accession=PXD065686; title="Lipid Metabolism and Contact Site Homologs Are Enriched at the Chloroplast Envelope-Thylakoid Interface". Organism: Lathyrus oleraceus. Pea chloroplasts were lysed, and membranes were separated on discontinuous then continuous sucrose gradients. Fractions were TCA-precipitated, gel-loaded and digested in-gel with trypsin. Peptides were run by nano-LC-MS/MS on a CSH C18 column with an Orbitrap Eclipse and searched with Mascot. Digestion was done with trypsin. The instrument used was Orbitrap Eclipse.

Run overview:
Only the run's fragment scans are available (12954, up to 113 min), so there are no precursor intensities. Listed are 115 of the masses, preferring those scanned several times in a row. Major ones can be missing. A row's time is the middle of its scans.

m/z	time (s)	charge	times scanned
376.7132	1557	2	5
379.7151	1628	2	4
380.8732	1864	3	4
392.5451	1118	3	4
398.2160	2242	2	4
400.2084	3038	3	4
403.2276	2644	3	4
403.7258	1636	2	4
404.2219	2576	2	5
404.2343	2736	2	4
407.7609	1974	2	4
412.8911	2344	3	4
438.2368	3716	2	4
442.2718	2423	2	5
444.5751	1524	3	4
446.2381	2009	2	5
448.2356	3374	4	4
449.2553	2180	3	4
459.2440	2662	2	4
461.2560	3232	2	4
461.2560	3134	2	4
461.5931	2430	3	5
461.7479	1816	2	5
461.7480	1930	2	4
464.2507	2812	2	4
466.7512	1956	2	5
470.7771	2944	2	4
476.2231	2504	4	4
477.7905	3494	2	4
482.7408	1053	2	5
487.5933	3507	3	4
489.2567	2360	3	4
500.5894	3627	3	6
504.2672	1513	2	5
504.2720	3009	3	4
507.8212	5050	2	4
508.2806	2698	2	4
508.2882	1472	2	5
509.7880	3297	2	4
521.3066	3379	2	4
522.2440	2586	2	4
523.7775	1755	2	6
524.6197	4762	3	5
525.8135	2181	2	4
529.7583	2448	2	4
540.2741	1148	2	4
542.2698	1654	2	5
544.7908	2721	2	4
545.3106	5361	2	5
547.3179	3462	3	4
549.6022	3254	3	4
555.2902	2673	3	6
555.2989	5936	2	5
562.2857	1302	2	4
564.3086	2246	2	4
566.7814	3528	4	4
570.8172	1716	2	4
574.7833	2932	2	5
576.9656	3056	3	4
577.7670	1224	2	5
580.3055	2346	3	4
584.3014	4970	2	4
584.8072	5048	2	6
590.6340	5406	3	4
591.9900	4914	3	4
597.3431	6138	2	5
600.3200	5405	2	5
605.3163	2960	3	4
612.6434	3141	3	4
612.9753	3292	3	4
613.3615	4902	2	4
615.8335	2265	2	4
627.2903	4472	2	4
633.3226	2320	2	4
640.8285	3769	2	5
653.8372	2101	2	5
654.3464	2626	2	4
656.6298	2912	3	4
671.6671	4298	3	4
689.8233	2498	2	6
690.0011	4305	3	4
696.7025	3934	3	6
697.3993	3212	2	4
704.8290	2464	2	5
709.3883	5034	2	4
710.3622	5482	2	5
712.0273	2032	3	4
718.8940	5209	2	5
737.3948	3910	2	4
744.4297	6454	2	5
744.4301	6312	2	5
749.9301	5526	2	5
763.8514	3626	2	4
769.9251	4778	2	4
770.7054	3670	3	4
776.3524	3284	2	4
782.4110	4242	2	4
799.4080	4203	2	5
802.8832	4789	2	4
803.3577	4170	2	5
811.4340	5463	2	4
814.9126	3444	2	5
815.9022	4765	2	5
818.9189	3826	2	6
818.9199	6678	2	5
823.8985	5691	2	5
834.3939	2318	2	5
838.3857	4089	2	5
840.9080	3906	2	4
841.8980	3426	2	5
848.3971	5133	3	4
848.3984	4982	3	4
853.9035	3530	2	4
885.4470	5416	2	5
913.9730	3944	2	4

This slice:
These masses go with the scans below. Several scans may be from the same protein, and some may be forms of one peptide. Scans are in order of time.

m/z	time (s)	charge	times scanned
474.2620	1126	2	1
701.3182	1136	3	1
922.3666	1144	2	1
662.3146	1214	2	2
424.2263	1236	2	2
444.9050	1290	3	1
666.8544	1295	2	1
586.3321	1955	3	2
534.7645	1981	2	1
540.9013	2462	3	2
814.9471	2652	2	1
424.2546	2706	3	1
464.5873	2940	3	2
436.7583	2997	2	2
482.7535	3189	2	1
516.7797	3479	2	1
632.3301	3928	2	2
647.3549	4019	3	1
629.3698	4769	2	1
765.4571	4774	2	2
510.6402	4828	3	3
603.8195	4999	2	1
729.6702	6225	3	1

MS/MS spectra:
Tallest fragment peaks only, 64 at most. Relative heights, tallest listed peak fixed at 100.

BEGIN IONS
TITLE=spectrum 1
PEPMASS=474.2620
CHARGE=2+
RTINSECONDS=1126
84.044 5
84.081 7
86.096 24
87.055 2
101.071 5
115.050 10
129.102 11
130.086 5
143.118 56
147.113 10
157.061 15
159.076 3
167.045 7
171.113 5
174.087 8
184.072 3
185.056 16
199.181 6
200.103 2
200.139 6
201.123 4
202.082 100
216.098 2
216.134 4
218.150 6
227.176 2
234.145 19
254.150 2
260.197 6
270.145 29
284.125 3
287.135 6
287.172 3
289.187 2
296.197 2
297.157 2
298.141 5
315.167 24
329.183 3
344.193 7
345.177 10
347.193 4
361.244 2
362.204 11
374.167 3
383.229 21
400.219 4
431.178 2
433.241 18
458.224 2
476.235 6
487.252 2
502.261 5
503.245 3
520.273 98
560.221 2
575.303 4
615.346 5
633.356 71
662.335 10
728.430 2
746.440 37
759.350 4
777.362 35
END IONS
Matched peaks: 147.11 y1 +K | 234.15 y2 +S | 362.20 y3 +Q | 433.24 y4 +A | 520.27 y5 +S | 633.36 y6 +L | 746.44 y7 +L | 202.08 b2 +SN | 315.17 b3 +L | 129.10 y1-H2O | 130.09 y1-NH3 | 216.13 y2-H2O | 344.19 y3-H2O | 345.18 y3-NH3 | 502.26 y5-H2O | 503.25 y5-NH3 | 615.35 y6-H2O | 728.43 y7-H2O | 184.07 b2-H2O | 185.06 b2-NH3 | 297.16 b3-H2O | 298.14 b3-NH3 | 174.09 a2 | 287.17 a3 | 159.08 int. SA | 199.18 int. LL-CO | 200.10 int. AQ | 201.12 int. LS | 216.10 int. QS | 227.18 int. LL | 287.14 int. SAQ | 374.17 int. SAQS | 400.22 int. LSAQ | 84.04 Q-NH3 immonium | 84.08 K-NH3 immonium | 86.10 L/I immonium | 87.06 N immonium | 101.07 Q immonium
Best hit: SNLLSAQSK
Match confidence: 99%

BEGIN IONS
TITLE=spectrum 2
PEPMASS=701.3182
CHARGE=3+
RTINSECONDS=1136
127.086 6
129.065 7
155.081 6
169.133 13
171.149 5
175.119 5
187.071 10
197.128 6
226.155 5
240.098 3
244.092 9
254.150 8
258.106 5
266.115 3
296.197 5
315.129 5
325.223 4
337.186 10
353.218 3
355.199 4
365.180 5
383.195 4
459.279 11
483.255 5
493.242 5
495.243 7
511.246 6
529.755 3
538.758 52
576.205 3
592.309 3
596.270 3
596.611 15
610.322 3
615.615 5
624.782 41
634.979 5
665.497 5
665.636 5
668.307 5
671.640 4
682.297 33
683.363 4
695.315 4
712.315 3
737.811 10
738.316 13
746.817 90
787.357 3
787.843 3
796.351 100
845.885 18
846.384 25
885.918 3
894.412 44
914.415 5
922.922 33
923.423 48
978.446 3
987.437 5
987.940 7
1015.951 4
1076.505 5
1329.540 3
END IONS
Matched peaks: 175.12 y1 +R | 459.28 y3 +QR | 495.24 y9^2 | 1076.51 y10 +S | 538.76 y10^2 | 596.27 y11^2 +D | 624.78 y12^2 +G | 682.30 y13^2 +D | 746.82 y14^2 +E | 796.35 y15^2 +V | 845.89 y16^2 +V | 894.41 y17^2 +P | 922.92 y18^2 +G | 615.62 y18^3 | 987.44 y19^2 +E | 1015.95 y20^2 +G | 129.07 b2 +AG | 258.11 b3 +E | 315.13 b4 +G | 511.25 b6 +PV | 610.32 b7 +V | 529.76 y10-H2O^2 | 737.81 y14-H2O^2 | 787.84 y15-NH3^2 | 914.42 y18-NH3^2 | 978.45 y19-H2O^2 | 240.10 b3-H2O | 493.24 b6-H2O | 592.31 b7-H2O | 483.26 a6 | 695.32 p-H2O^3 | 127.09 int. GP-CO | 155.08 int. GP | 169.13 int. PV-CO | 187.07 int. GE | 197.13 int. PV | 244.09 int. DQ | 254.15 int. GPV | 296.20 int. PVV | 353.22 int. GPVV | 383.20 int. EGPV | 738.32 y14-H2O^2 13C | 846.38 y16^2 13C | 923.42 y18^2 13C | 987.94 y19^2 13C
Best hit: AGEGPVVEDGDSPSSGSDQRR
Match confidence: 99%

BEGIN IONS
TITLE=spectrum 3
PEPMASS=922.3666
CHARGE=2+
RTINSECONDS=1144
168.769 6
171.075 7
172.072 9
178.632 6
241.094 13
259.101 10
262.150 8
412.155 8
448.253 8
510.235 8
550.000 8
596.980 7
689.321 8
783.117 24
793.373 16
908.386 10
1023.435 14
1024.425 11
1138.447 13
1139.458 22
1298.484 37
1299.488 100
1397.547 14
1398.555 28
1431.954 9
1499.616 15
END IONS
Matched peaks: 262.15 y2 +SR | 448.25 y4 +SV | 793.37 y7 +SEE | 908.39 y8 +D | 1023.44 y9 +D | 1138.45 y10 +D | 1298.48 y11 +C[Carbamidomethyl] | 1397.55 y12 +V | 172.07 b2 +NG | 259.10 b3 +S | 689.32 y6-NH3 | 241.09 b3-H2O
Best hit: NGSSTVC[Carbamidomethyl]DDDSEESVSR
Match confidence: 99%

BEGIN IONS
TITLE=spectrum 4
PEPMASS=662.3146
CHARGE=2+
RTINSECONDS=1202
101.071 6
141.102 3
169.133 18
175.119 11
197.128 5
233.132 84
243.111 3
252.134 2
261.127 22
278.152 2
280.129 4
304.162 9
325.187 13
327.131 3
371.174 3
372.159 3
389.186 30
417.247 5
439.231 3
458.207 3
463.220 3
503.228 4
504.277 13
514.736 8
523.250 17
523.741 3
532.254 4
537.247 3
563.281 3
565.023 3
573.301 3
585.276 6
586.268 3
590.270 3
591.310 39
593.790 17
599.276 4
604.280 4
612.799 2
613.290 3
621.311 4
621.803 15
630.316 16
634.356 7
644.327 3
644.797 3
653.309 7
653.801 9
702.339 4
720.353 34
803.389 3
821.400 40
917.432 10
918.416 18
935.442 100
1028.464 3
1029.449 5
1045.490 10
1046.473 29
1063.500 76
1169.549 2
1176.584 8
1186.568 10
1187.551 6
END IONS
Matched peaks: 175.12 y1 +R | 304.16 y2 +E | 417.25 y3 +I | 504.28 y4 +S | 591.31 y5 +S | 720.35 y6 +E | 821.40 y7 +T | 935.44 y8 +N | 1063.50 y9 +Q | 532.25 y9^2 | 1176.58 y10 +L | 261.13 b2 +M[Oxidation]L | 389.19 b3 +Q | 503.23 b4 +N | 604.28 b5 +T | 573.30 y5-H2O | 702.34 y6-H2O | 803.39 y7-H2O | 917.43 y8-H2O | 918.42 y8-NH3 | 1045.49 y9-H2O | 1046.47 y9-NH3 | 523.25 y9-H2O^2 | 523.74 y9-NH3^2 | 197.13 b2-CH4SO | 325.19 b3-CH4SO | 371.17 b3-H2O | 372.16 b3-NH3 | 439.23 b4-CH4SO | 586.27 b5-H2O | 233.13 a2 | 630.32 p-CH4SO^2 | 653.31 p-H2O^2 | 653.80 p-NH3^2 | 243.11 int. QN | 101.07 Q immonium
Best hit: M[Oxidation]LQNTESSIER
Match confidence: 99%

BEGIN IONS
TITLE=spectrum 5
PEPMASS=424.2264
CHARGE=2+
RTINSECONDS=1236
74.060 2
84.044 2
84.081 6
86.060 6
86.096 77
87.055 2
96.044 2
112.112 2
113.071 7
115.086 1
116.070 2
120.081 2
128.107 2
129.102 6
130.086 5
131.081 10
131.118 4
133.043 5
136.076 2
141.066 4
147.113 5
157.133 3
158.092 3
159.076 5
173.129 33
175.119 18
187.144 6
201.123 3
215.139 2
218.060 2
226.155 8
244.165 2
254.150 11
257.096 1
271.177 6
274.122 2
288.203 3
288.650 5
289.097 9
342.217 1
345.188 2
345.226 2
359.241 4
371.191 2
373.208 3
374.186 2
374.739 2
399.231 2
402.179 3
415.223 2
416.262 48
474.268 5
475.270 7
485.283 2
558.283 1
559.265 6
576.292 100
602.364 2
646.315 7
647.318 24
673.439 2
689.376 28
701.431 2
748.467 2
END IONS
Matched peaks: 175.12 y1 +R | 288.20 y2 +I | 359.24 y3 +A | 416.26 y4 +G | 576.29 y5 +C[Carbamidomethyl] | 288.65 y5^2 | 689.38 y6 +I | 159.08 b2 +GT | 158.09 y1-NH3 | 271.18 y2-NH3 | 342.22 y3-NH3 | 399.23 y4-NH3 | 559.27 y5-NH3 | 141.07 b2-H2O | 254.15 b3-H2O | 131.08 a2 | 244.17 a3 | 415.22 p-H2O^2 | 187.14 int. TI-CO | 215.14 int. TI | 218.06 int. C[Carbamidomethyl]G | 274.12 int. IC[Carbamidomethyl] | 289.10 int. C[Carbamidomethyl]GA | 402.18 int. IC[Carbamidomethyl]GA | 74.06 T immonium | 86.10 L/I immonium | 133.04 C(cam) immonium
Best hit: GTIC[Carbamidomethyl]GAIR
Match confidence: 99%

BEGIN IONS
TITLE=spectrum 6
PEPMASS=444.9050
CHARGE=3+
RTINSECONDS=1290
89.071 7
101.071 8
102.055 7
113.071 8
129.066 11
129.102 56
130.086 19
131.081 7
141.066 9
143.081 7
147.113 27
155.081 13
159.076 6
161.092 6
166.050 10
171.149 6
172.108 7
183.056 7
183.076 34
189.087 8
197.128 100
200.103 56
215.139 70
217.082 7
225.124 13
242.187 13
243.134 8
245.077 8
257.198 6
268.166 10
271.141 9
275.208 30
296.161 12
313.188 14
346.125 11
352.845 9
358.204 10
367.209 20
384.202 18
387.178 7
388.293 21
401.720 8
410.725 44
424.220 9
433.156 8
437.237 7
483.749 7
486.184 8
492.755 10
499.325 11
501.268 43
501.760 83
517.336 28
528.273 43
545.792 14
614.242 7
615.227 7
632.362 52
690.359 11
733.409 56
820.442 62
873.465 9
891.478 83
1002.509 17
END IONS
Matched peaks: 147.11 y1 +K | 275.21 y2 +K | 388.29 y3 +L | 517.34 y4 +E | 632.36 y5 +D | 733.41 y6 +T | 367.21 y6^2 | 820.44 y7 +S | 410.73 y7^2 | 891.48 y8 +A | 545.79 y10^2 +AQ | 243.13 b2 +EL | 129.10 y1-H2O | 130.09 y1-NH3 | 257.20 y2-H2O | 499.33 y4-H2O | 358.20 y6-H2O^2 | 401.72 y7-H2O^2 | 873.47 y8-H2O | 437.24 y8-H2O^2 | 1002.51 y9-NH3 | 501.27 y9-H2O^2 | 501.76 y9-NH3^2 | 225.12 b2-H2O | 296.16 b3-H2O | 424.22 b4-H2O | 102.06 a1 | 215.14 a2 | 131.08 int. AS-CO | 141.07 int. AS-H2O | 159.08 int. AS | 161.09 int. ST-CO | 172.11 int. AQ-CO | 189.09 int. ST | 200.10 int. AQ | 217.08 int. TD | 242.19 int. LK | 245.08 int. DE | 271.14 int. AQA | 313.19 int. LAQ | 346.13 int. TDE | 433.16 int. STDE | 101.07 Q immonium
Best hit: ELAQASTDELKK
Match confidence: 99%

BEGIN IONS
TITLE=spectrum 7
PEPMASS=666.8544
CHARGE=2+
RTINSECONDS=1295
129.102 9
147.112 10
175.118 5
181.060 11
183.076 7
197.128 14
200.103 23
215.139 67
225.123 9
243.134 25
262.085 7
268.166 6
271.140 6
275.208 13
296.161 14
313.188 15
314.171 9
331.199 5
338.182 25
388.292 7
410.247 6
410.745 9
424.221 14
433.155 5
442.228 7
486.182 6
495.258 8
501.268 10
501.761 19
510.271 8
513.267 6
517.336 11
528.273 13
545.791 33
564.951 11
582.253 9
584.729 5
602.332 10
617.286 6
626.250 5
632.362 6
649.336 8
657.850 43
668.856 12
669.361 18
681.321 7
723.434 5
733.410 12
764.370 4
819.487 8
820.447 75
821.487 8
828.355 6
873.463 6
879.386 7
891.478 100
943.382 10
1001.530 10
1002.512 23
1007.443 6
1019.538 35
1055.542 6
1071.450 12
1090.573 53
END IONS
Same neutral mass as scan 6, at another charge and at about the same time. Recurring here: that scan's y2, y3, y4, y5, y6, y7, y8 and y10^2.
Matched peaks: 147.11 y1 +K | 275.21 y2 +K | 388.29 y3 +L | 517.34 y4 +E | 632.36 y5 +D | 733.41 y6 +T | 820.45 y7 +S | 891.48 y8 +A | 1019.54 y9 +Q | 510.27 y9^2 | 1090.57 y10 +A | 545.79 y10^2 | 602.33 y11^2 +L | 243.13 b2 +EL | 314.17 b3 +A | 442.23 b4 +Q | 513.27 b5 +A | 129.10 y1-H2O | 873.46 y8-H2O | 1001.53 y9-H2O | 1002.51 y9-NH3 | 501.27 y9-H2O^2 | 501.76 y9-NH3^2 | 225.12 b2-H2O | 296.16 b3-H2O | 424.22 b4-H2O | 495.26 b5-H2O | 215.14 a2 | 657.85 p-H2O^2 | 200.10 int. AQ | 271.14 int. AQA | 313.19 int. LAQ | 433.16 int. STDE
Best hit: ELAQASTDELKK
Match confidence: 99%

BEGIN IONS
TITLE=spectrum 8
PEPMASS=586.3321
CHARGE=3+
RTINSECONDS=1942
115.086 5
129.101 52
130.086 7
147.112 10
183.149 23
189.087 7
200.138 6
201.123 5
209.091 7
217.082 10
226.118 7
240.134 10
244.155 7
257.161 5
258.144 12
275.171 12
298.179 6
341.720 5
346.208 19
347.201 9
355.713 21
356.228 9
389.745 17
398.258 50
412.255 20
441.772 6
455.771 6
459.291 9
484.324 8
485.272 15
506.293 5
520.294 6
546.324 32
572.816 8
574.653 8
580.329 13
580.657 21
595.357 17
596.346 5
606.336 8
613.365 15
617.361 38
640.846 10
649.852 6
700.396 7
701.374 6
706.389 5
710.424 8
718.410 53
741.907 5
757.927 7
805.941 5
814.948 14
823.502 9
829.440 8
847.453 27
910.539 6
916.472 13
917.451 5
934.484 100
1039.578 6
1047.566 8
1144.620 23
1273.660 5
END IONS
Matched peaks: 147.11 y1 +K | 275.17 y2 +Q | 346.21 y3 +A | 459.29 y4 +L | 546.32 y5 +S | 617.36 y6 +A | 718.41 y7 +T | 847.45 y8 +E | 934.48 y9 +S | 1047.57 y10 +I | 1144.62 y11 +P | 572.82 y11^2 | 1273.66 y12 +E | 757.93 y14^2 +LK | 814.95 y15^2 +N | 356.23 b3 +KNL | 484.32 b4 +K | 613.37 b5 +E | 710.42 b6 +P | 355.71 b6^2 | 823.50 b7 +I | 412.26 b7^2 | 910.54 b8 +S | 455.77 b8^2 | 1039.58 b9 +E | 520.29 b9^2 | 606.34 b11^2 +TA | 649.85 b12^2 +S | 706.39 b13^2 +L | 741.91 b14^2 +A | 805.94 b15^2 +Q | 129.10 y1-H2O | 130.09 y1-NH3 | 257.16 y2-H2O | 258.14 y2-NH3 | 700.40 y7-H2O | 829.44 y8-H2O | 916.47 y9-H2O | 917.45 y9-NH3 | 226.12 b2-NH3 | 595.36 b5-H2O | 596.35 b5-NH3 | 298.18 b5-H2O^2 | 347.20 b6-NH3^2 | 640.85 b12-H2O^2 | 580.33 p-H2O^3 | 580.66 p-NH3^3 | 189.09 int. SE-CO | 201.12 int. IS | 217.08 int. SE | 485.27 int. NLKE
Best hit: KNLKEPISETASLAQK
Match confidence: 99%

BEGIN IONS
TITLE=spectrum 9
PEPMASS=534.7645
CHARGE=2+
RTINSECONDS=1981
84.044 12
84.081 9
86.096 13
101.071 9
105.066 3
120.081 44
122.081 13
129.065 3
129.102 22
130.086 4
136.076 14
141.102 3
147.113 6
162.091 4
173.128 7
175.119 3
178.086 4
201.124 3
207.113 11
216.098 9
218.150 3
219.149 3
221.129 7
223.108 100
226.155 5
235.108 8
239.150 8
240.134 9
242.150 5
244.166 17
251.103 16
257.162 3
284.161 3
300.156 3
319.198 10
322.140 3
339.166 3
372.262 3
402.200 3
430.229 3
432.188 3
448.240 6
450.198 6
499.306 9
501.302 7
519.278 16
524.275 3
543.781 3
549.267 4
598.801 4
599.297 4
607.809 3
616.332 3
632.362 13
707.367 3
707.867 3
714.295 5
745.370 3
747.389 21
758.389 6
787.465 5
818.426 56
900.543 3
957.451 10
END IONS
Matched peaks: 147.11 y1 +K | 218.15 y2 +A | 319.20 y3 +T | 448.24 y4 +E | 519.28 y5 +A | 632.36 y6 +I | 747.39 y7 +D | 818.43 y8 +A | 251.10 b2 +SY | 322.14 b3 +A | 129.10 y1-H2O | 130.09 y1-NH3 | 201.12 y2-NH3 | 430.23 y4-H2O | 223.11 a2 | 300.16 int. ADI | 84.04 E-H2O immonium | 84.08 K-NH3 immonium | 86.10 L/I immonium | 136.08 Y immonium
Best hit: SYADIAETAK
Match confidence: 99%
Apparently also in the isolation window: FSSQVATSIQKPDEDEKPK, 4+, precursor 534.27. Ions: 235.11 b2 | 244.17 y2 | 372.26 y3 | 450.20 b4 | 501.30 y4 | 549.27 b5 | 616.33 y5 | 745.37 y6 | 957.45 y8

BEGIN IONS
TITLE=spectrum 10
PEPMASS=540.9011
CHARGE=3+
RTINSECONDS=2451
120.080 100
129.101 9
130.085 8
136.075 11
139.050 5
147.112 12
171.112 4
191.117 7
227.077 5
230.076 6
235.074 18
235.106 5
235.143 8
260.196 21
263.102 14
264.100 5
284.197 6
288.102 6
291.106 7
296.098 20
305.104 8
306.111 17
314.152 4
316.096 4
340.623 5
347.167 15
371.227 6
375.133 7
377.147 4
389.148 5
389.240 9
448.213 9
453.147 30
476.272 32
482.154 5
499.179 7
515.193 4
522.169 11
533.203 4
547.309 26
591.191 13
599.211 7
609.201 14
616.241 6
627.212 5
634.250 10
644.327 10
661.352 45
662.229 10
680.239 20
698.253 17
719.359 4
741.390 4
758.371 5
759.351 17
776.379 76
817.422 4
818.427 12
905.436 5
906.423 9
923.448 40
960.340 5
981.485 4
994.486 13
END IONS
Matched peaks: 147.11 y1 +K | 260.20 y2 +L | 389.24 y3 +E | 476.27 y4 +S | 547.31 y5 +A | 661.35 y6 +N | 776.38 y7 +D | 923.45 y8 +F | 994.49 y9 +A | 235.07 b2 +M[Oxidation]S | 306.11 b3 +A | 453.15 b4 +M[Oxidation] | 627.21 b6 +SS | 698.25 b7 +A | 960.34 b9 +FD | 129.10 y1-H2O | 130.09 y1-NH3 | 371.23 y3-H2O | 644.33 y6-NH3 | 758.37 y7-H2O | 759.35 y7-NH3 | 905.44 y8-H2O | 906.42 y8-NH3 | 288.10 b3-H2O | 389.15 b4-CH4SO | 522.17 b5-H2O | 609.20 b6-H2O | 634.25 b7-CH4SO | 680.24 b7-H2O | 230.08 int. DN | 235.11 int. FD-CO | 263.10 int. FD | 377.15 int. FDN | 120.08 F immonium
Best hit: M[Oxidation]SAM[Oxidation]SSAFDNASELK
Match confidence: 99%

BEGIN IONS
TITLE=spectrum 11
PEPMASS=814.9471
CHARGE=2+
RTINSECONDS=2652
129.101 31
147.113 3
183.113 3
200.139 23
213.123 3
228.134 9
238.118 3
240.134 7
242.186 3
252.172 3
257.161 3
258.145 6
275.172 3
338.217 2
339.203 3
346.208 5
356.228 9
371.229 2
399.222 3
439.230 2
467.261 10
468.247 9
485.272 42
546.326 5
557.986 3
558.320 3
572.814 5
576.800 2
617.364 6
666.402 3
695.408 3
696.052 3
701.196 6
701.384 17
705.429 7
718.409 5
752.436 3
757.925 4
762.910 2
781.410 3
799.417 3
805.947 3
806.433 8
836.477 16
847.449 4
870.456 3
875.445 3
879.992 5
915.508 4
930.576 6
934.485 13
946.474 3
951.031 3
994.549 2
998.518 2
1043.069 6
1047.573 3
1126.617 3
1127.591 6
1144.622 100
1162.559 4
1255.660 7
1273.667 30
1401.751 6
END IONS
Compared with scan 8, this peptide measures about 128.09 Da lighter. The peaks in common include scan 8's y7, y8, y9, y10, y11, y11^2, y12 and y14^2. Shifted by that mass: that scan's b3 to 228.13 (b2 here), b4 to 356.23 (b3 here), b5 to 485.27 (b4 here), b7 to 695.41 (b6 here).
Matched peaks: 147.11 y1 +K | 275.17 y2 +Q | 346.21 y3 +A | 546.33 y5 +SL | 617.36 y6 +A | 718.41 y7 +T | 847.45 y8 +E | 934.49 y9 +S | 1047.57 y10 +I | 1144.62 y11 +P | 572.81 y11^2 | 1273.67 y12 +E | 1401.75 y13 +K | 701.38 y13^2 | 757.93 y14^2 +L | 228.13 b2 +NL | 356.23 b3 +K | 485.27 b4 +E | 695.41 b6 +PI | 129.10 y1-H2O | 257.16 y2-H2O | 258.15 y2-NH3 | 1126.62 y11-H2O | 1127.59 y11-NH3 | 1255.66 y12-H2O | 338.22 b3-H2O | 339.20 b3-NH3 | 467.26 b4-H2O | 468.25 b4-NH3 | 576.80 b11-H2O^2 | 200.14 a2 | 805.95 p-H2O^2 | 806.43 p-NH3^2 | 242.19 int. LK | 371.23 int. LKE
Best hit: NLKEPISETASLAQK
Match confidence: 99%

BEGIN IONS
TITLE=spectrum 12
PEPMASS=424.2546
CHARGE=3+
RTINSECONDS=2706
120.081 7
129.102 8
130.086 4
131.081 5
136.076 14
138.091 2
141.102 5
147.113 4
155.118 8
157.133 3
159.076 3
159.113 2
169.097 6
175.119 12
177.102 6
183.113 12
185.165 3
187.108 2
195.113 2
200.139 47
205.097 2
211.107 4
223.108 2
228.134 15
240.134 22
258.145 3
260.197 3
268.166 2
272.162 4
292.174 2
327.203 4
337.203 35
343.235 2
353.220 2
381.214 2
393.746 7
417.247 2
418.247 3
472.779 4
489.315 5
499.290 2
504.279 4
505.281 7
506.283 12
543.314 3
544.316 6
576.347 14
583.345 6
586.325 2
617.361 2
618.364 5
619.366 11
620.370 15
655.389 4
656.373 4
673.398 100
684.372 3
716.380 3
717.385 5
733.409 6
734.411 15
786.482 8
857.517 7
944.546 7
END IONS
Matched peaks: 175.12 y1 +R | 489.32 y4 +SVK | 576.35 y5 +S | 673.40 y6 +P | 337.20 y6^2 | 786.48 y7 +L | 393.75 y7^2 | 857.52 y8 +A | 944.55 y9 +S | 472.78 y9^2 | 228.13 b2 +NL | 327.20 b3 +V | 655.39 y6-H2O | 656.37 y6-NH3 | 211.11 b2-NH3 | 200.14 a2 | 418.25 p-H2O^3 | 131.08 int. SA-CO | 159.08 int. SA | 159.11 int. VS-CO | 169.10 int. VS-H2O | 187.11 int. VS | 240.13 int. VSA-H2O | 258.15 int. VSA | 272.16 int. SAL | 499.29 int. PSSVK
Best hit: NLVSALPSSVKR
Match confidence: 99%

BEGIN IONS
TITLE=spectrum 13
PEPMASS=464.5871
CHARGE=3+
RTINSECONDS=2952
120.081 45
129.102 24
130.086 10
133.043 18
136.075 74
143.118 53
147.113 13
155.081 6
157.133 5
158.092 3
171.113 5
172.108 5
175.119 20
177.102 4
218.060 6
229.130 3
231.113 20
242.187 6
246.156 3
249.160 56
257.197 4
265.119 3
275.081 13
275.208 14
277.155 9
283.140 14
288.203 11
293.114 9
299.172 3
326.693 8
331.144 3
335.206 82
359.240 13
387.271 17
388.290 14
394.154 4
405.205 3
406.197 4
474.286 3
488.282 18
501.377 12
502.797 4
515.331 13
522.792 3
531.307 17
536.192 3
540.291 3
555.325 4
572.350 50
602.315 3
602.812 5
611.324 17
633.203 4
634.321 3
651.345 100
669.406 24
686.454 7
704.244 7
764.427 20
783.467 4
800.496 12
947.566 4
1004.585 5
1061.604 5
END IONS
Matched peaks: 147.11 y1 +K | 275.21 y2 +K | 388.29 y3 +L | 501.38 y4 +I | 686.45 y6 +NA | 800.50 y7 +N | 947.57 y8 +F | 474.29 y8^2 | 1004.59 y9 +G | 502.80 y9^2 | 1061.60 y10 +G | 531.31 y10^2 | 611.32 y11^2 +C[Carbamidomethyl] | 171.11 b2 +GL | 331.14 b3 +C[Carbamidomethyl] | 129.10 y1-H2O | 130.09 y1-NH3 | 257.20 y2-H2O | 783.47 y7-NH3 | 522.79 y10-NH3^2 | 602.81 y11-NH3^2 | 143.12 a2 | 275.08 int. C[Carbamidomethyl]GG | 299.17 int. NAI | 120.08 F immonium | 133.04 C(cam) immonium
Best hit: GLC[Carbamidomethyl]GGFNNAILKK
Match confidence: 99%

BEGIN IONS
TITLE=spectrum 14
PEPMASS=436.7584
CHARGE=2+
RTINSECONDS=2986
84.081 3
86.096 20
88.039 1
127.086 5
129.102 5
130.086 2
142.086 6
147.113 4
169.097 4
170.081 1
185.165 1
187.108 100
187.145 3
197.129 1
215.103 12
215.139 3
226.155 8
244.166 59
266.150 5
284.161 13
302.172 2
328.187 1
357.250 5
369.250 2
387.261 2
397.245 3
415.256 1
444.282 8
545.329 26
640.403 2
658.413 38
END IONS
Matched peaks: 147.11 y1 +K | 244.17 y2 +P | 357.25 y3 +L | 444.28 y4 +S | 545.33 y5 +T | 658.41 y6 +I | 215.10 b2 +DV | 328.19 b3 +I | 129.10 y1-H2O | 130.09 y1-NH3 | 226.16 y2-H2O | 640.40 y6-H2O | 88.04 a1 | 187.11 a2 | 187.15 int. IT-CO | 197.13 int. IT-H2O | 215.14 int. IT | 284.16 int. ITS-H2O | 302.17 int. ITS | 415.26 int. ITSL | 84.08 K-NH3 immonium | 86.10 L/I immonium
Best hit: DVITSLPK
Match confidence: 99%

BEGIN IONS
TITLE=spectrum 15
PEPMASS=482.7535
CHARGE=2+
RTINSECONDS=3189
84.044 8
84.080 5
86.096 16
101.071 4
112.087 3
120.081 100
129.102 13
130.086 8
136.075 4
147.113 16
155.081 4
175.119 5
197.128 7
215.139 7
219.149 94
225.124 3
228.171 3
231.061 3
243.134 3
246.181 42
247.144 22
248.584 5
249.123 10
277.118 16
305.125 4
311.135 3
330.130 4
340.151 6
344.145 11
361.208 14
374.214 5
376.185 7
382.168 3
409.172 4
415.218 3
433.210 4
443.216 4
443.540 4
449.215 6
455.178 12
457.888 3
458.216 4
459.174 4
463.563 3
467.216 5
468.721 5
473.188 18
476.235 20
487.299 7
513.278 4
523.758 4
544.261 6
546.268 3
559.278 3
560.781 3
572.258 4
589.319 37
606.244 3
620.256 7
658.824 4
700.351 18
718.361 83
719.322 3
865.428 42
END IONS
Matched peaks: 147.11 y1 +K | 246.18 y2 +V | 361.21 y3 +D | 476.24 y4 +D | 589.32 y5 +I | 718.36 y6 +E | 865.43 y7 +F | 247.14 b2 +VF | 376.19 b3 +E | 719.32 b6 +IDD | 129.10 y1-H2O | 130.09 y1-NH3 | 228.17 y2-H2O | 700.35 y6-H2O | 219.15 a2 | 215.14 int. EI-CO | 225.12 int. EI-H2O | 231.06 int. DD | 243.13 int. EI | 249.12 int. FE-CO | 277.12 int. FE | 330.13 int. DDV | 344.15 int. IDD | 443.22 int. IDDV | 473.19 int. EIDD | 84.04 E-H2O immonium | 84.08 K-NH3 immonium | 86.10 L/I immonium | 120.08 F immonium
Best hit: VFEIDDVK
Match confidence: 99%

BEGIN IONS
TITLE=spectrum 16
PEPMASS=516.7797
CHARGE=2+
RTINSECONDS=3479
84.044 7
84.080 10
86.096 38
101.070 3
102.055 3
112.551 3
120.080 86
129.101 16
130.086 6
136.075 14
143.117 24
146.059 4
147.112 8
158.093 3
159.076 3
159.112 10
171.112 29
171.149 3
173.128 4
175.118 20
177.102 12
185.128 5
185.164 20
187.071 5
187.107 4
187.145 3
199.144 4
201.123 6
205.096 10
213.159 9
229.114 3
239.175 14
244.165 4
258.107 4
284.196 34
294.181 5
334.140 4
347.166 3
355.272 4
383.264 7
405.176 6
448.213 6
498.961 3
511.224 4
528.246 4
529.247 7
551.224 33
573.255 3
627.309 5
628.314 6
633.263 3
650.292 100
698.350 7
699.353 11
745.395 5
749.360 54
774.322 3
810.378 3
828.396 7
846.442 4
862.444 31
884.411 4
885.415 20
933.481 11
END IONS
Matched peaks: 175.12 y1 +R | 347.17 y3 +GD | 448.21 y4 +T | 551.22 y5 +C | 650.29 y6 +V | 749.36 y7 +V | 862.44 y8 +L | 933.48 y9 +A | 171.11 b2 +VA | 284.20 b3 +L | 383.26 b4 +V | 158.09 y1-NH3 | 633.26 y6-NH3 | 143.12 a2 | 355.27 a4 | 159.08 int. TG | 171.15 int. VV-CO | 185.13 int. AL | 185.16 int. LV-CO | 199.14 int. VV | 213.16 int. LV | 86.10 L/I immonium
Best hit: VALVVCTGDR
Match confidence: 99%

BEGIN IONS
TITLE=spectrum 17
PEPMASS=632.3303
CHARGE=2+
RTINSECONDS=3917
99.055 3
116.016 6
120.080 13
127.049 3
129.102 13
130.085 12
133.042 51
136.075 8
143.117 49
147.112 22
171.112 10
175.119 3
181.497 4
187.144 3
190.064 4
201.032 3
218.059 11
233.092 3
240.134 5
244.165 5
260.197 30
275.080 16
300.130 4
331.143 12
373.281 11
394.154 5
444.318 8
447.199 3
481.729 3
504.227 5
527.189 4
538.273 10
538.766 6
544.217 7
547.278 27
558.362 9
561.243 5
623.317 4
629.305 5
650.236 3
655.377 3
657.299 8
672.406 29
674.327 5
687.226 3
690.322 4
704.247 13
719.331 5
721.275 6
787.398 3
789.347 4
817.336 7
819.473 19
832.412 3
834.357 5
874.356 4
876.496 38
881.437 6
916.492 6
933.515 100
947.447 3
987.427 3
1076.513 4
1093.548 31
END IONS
Against scan 13, the neutral mass is about 128.09 Da lighter. Shared peaks include scan 13's b2, b3 and y1. Shifted by that mass: that scan's y3 to 260.20 (y2 here), y4 to 373.28 (y3 here), y6 to 558.36 (y5 here), y7 to 672.41 (y6 here), y8 to 819.47 (y7 here).
Matched peaks: 147.11 y1 +K | 260.20 y2 +L | 373.28 y3 +I | 444.32 y4 +A | 558.36 y5 +N | 672.41 y6 +N | 819.47 y7 +F | 876.50 y8 +G | 933.52 y9 +G | 1093.55 y10 +C[Carbamidomethyl] | 547.28 y10^2 | 171.11 b2 +GL | 331.14 b3 +C[Carbamidomethyl] | 129.10 y1-H2O | 130.09 y1-NH3 | 655.38 y6-NH3 | 916.49 y9-NH3 | 1076.51 y10-NH3 | 538.77 y10-NH3^2 | 874.36 b9-NH3 | 987.43 b10-NH3 | 143.12 a2 | 190.06 int. C[Carbamidomethyl]G-CO | 218.06 int. C[Carbamidomethyl]G | 275.08 int. C[Carbamidomethyl]GG | 300.13 int. NNA | 447.20 int. FNNA | 120.08 F immonium | 133.04 C(cam) immonium
Best hit: GLC[Carbamidomethyl]GGFNNAILK
Match confidence: 99%

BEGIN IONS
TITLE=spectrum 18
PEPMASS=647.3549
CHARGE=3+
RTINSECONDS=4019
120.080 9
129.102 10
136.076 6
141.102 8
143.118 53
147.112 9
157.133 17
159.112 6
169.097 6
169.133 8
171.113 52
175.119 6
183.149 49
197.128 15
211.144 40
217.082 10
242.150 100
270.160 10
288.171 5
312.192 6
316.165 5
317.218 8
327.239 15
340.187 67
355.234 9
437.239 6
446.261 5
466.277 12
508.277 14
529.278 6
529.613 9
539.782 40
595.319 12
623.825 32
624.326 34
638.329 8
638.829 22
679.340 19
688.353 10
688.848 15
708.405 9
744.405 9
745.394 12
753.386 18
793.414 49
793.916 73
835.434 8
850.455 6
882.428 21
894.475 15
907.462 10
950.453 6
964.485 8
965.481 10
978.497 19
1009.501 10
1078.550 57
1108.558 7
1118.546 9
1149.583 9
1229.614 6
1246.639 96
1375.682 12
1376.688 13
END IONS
Matched peaks: 147.11 y1 +K | 466.28 y3 +YR | 595.32 y4 +E | 753.39 y6 +SA | 882.43 y7 +E | 1078.55 y9 +PV | 539.78 y9^2 | 1149.58 y10 +A | 1246.64 y11 +P | 623.83 y11^2 | 1375.68 y12 +E | 793.41 y14^2 +PL | 171.11 b2 +AV | 242.15 b3 +A | 355.23 b4 +I | 129.10 y1-H2O | 1229.61 y11-NH3 | 679.34 y12-H2O^2 | 143.12 a2 | 327.24 a4 | 141.10 int. PA-CO | 169.10 int. PA | 169.13 int. PV-CO | 183.15 int. IP-CO | 197.13 int. PV | 211.14 int. IP | 217.08 int. ES | 340.19 int. PLE | 437.24 int. PLEP | 508.28 int. PLEPA | 136.08 Y immonium | 624.33 y11^2 13C | 793.92 y14^2 13C | 1376.69 y12 13C
Best hit: AVAIPLEPAPVESAEYRK
Match confidence: 99%

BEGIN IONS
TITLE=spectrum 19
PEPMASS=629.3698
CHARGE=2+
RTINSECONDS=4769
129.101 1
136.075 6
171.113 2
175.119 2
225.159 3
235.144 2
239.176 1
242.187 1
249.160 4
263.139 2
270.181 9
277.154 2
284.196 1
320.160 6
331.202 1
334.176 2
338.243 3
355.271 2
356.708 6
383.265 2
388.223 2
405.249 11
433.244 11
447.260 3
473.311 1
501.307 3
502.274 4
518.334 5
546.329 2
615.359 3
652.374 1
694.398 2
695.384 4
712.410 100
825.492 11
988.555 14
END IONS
Matched peaks: 175.12 y1 +R | 502.27 y5 | 615.36 y6 +L | 712.41 y7 +P | 356.71 y7^2 | 825.49 y8 +I | 988.56 y9 +Y | 171.11 b2 +LG | 270.18 b3 +V | 433.24 b4 +Y | 546.33 b5 +I | 695.38 y7-NH3 | 242.19 a3 | 405.25 a4 | 518.33 a5 | 235.14 int. VY-CO | 249.16 int. YI-CO | 263.14 int. VY | 277.15 int. YI | 320.16 int. GVY | 136.08 Y immonium
Best hit: LGVYIPLGGVNR
Match confidence: 99%

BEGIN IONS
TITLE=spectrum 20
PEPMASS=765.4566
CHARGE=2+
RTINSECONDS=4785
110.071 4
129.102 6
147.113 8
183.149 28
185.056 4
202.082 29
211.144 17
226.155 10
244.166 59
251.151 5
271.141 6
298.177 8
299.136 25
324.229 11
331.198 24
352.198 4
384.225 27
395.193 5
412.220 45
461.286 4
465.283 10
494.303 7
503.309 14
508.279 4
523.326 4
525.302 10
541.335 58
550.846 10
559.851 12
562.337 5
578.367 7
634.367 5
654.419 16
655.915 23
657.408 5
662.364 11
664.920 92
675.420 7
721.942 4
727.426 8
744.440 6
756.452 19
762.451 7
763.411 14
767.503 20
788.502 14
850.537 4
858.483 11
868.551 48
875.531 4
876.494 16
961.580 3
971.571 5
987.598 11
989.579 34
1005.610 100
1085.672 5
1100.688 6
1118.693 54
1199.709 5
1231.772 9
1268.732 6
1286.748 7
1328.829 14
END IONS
Matched peaks: 147.11 y1 +K | 244.17 y2 +P | 331.20 y3 +S | 541.34 y5 +PL | 654.42 y6 +L | 767.50 y7 +L | 868.55 y8 +T | 1005.61 y9 +H | 503.31 y9^2 | 1118.69 y10 +I | 559.85 y10^2 | 1231.77 y11 +I | 1328.83 y12 +P | 664.92 y12^2 | 721.94 y13^2 +N | 202.08 b2 +SN | 299.14 b3 +P | 412.22 b4 +I | 525.30 b5 +I | 662.36 b6 +H | 763.41 b7 +T | 876.49 b8 +L | 989.58 b9 +L | 1199.71 b11 +PL | 1286.75 b12 +S | 129.10 y1-H2O | 226.16 y2-H2O | 523.33 y5-H2O | 850.54 y8-H2O | 987.60 y9-H2O | 494.30 y9-H2O^2 | 1100.69 y10-H2O | 550.85 y10-H2O^2 | 655.92 y12-H2O^2 | 185.06 b2-NH3 | 395.19 b4-NH3 | 508.28 b5-NH3 | 858.48 b8-H2O | 971.57 b9-H2O | 1268.73 b12-H2O | 271.14 a3 | 384.23 a4 | 634.37 a6 | 961.58 a9 | 756.45 p-H2O^2 | 183.15 int. PI-CO | 211.14 int. PI | 251.15 int. IH | 298.18 int. PLS | 324.23 int. PII | 352.20 int. IHT | 461.29 int. PIIH | 465.28 int. IIHT | 562.34 int. PIIHT | 675.42 int. PIIHTL | 110.07 H immonium
Best hit: SNPIIHTLLPLSPK
Match confidence: 99%

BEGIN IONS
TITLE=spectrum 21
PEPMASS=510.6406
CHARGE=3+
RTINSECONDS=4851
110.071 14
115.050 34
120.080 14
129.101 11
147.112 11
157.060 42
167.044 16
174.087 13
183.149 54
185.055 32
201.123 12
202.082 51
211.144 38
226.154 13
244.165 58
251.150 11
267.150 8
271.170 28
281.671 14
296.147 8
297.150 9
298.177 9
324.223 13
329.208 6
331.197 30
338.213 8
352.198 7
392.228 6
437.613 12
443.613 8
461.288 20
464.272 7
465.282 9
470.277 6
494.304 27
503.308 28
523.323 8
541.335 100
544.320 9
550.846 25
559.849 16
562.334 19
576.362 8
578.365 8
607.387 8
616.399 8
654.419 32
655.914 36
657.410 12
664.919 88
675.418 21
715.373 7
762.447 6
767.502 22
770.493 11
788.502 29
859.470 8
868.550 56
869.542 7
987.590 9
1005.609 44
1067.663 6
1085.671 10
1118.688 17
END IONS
The same neutral mass as scan 20, in a different charge state. The peaks in common include scan 20's y6, y7, y8, y9, y9^2, y10, y10^2 and y12^2.
Matched peaks: 147.11 y1 +K | 244.17 y2 +P | 331.20 y3 +S | 541.34 y5 +PL | 271.17 y5^2 | 654.42 y6 +L | 767.50 y7 +L | 868.55 y8 +T | 1005.61 y9 +H | 503.31 y9^2 | 1118.69 y10 +I | 559.85 y10^2 | 664.92 y12^2 +PI | 443.61 y12^3 | 202.08 b2 +SN | 129.10 y1-H2O | 226.15 y2-H2O | 523.32 y5-H2O | 987.59 y9-H2O | 494.30 y9-H2O^2 | 550.85 y10-H2O^2 | 607.39 y11-H2O^2 | 655.91 y12-H2O^2 | 185.06 b2-NH3 | 859.47 b8-NH3 | 174.09 a2 | 183.15 int. PI-CO | 201.12 int. LS | 211.14 int. PI | 251.15 int. IH | 298.18 int. PLS | 352.20 int. IHT | 461.29 int. PIIH | 465.28 int. IIHT | 562.33 int. PIIHT | 675.42 int. PIIHTL | 110.07 H immonium
Best hit: SNPIIHTLLPLSPK
Match confidence: 99%

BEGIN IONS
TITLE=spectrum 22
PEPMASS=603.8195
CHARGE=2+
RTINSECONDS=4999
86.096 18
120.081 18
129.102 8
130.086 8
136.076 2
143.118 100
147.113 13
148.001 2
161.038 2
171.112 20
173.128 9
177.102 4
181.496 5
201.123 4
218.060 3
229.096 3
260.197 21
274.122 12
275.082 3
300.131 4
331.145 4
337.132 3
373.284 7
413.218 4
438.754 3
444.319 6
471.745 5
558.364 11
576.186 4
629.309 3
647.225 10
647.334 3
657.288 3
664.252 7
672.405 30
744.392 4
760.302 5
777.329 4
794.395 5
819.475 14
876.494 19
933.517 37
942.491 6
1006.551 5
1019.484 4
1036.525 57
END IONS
Compared with scan 17, this peptide measures about 57.02 Da lighter. Recurring here: scan 17's y2, y3, y4, y5, y6, y7, y8 and y9. Moved by the same mass: scan 17's b3 to 274.12, y10 to 1036.53.
Matched peaks: 147.11 y1 +K | 260.20 y2 +L | 373.28 y3 +I | 444.32 y4 +A | 558.36 y5 +N | 672.41 y6 +N | 819.48 y7 +F | 876.49 y8 +G | 438.75 y8^2 | 933.52 y9 +G | 1036.53 y10 +C | 171.11 b2 +GL | 274.12 b3 +C | 331.15 b4 +G | 129.10 y1-H2O | 130.09 y1-NH3 | 143.12 a2 | 161.04 int. CG | 218.06 int. CGG | 300.13 int. NNA | 413.22 int. NNAI | 86.10 L/I immonium | 120.08 F immonium
Best hit: GLCGGFNNAILK
Match confidence: 99%

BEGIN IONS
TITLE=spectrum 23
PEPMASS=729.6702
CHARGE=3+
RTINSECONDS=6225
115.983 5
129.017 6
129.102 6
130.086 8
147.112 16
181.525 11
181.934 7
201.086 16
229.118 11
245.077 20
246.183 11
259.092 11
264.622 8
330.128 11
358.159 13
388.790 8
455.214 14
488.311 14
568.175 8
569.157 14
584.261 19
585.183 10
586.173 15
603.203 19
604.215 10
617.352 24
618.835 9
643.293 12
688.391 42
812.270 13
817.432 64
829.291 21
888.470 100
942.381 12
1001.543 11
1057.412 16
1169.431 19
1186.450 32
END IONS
Matched peaks: no assignments
Best hit: unidentified

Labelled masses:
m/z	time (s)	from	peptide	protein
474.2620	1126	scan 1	SNLLSAQSK	Protoporphyrinogen oxidase (A0A9D4Y5T2)
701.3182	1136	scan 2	AGEGPVVEDGDSPSSGSDQRR	ATP-dependent zinc metalloprotease FTSH 9 (A0A9D4WTE8)
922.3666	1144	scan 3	NGSSTVC[Carbamidomethyl]DDDSEESVSR	Protoporphyrinogen oxidase (A0A9D4Y5T2)
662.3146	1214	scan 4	M[Oxidation]LQNTESSIER	Structural constituent of ribosome (A0A9D4WYY3)
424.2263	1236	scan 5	GTIC[Carbamidomethyl]GAIR	rpoB
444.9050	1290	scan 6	ELAQASTDELKK	Protoporphyrinogen oxidase (A0A9D4Y5T2)
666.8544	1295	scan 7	ELAQASTDELKK	Protoporphyrinogen oxidase (A0A9D4Y5T2)
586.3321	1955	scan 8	KNLKEPISETASLAQK	Transmembrane protein (A0A9D4ZTS6)
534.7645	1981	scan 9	SYADIAETAK	Methyltransferase (A0A9D4WL31)
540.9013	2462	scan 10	M[Oxidation]SAM[Oxidation]SSAFDNASELK	ATPC
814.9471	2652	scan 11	NLKEPISETASLAQK	Transmembrane protein (A0A9D4ZTS6)
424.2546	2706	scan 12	NLVSALPSSVKR	NAD(P)-binding domain-containing protein (A0A9D4YBX7)
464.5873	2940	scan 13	GLC[Carbamidomethyl]GGFNNAILKK	ATPC
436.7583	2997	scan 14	DVITSLPK	Omega-6 fatty acid desaturase (A0A9D4X867)
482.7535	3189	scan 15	VFEIDDVK	Omega-6 fatty acid desaturase (A0A9D4X867)
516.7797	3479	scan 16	VALVVCTGDR	ATPC
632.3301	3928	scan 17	GLC[Carbamidomethyl]GGFNNAILK	ATPC
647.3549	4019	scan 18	AVAIPLEPAPVESAEYRK	Omega-6 fatty acid desaturase (A0A9D4X867)
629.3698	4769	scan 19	LGVYIPLGGVNR	SECY
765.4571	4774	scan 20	SNPIIHTLLPLSPK	ATPC
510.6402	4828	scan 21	SNPIIHTLLPLSPK	ATPC
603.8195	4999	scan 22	GLCGGFNNAILK	ATPC
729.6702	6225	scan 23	unlabelled	-

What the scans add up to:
- Scans 1, 3, 6 and 7: 3 peptides of Protoporphyrinogen oxidase (KIW84_035326, A0A9D4Y5T2). These scans cover residues 121-129, 142-158 and 400-411 of its 502 residues.
- Scans 8 and 11: 2 peptides of Transmembrane protein (KIW84_071498, A0A9D4ZTS6). These scans cover residues 182-197 of its 262 residues.
- Scans 10, 13, 16, 17, 20, 21 and 22: 5 peptides of ATP synthase gamma chain, chloroplastic (ATPC, P28552). These scans cover residues 128-150, 233-246 and 330-344 of its 376 residues.
- Scans 14, 15 and 18: 3 peptides of Omega-6 fatty acid desaturase (KIW84_040250, A0A9D4X867). These scans cover residues 167-184, 207-214 and 216-223 of its 545 residues.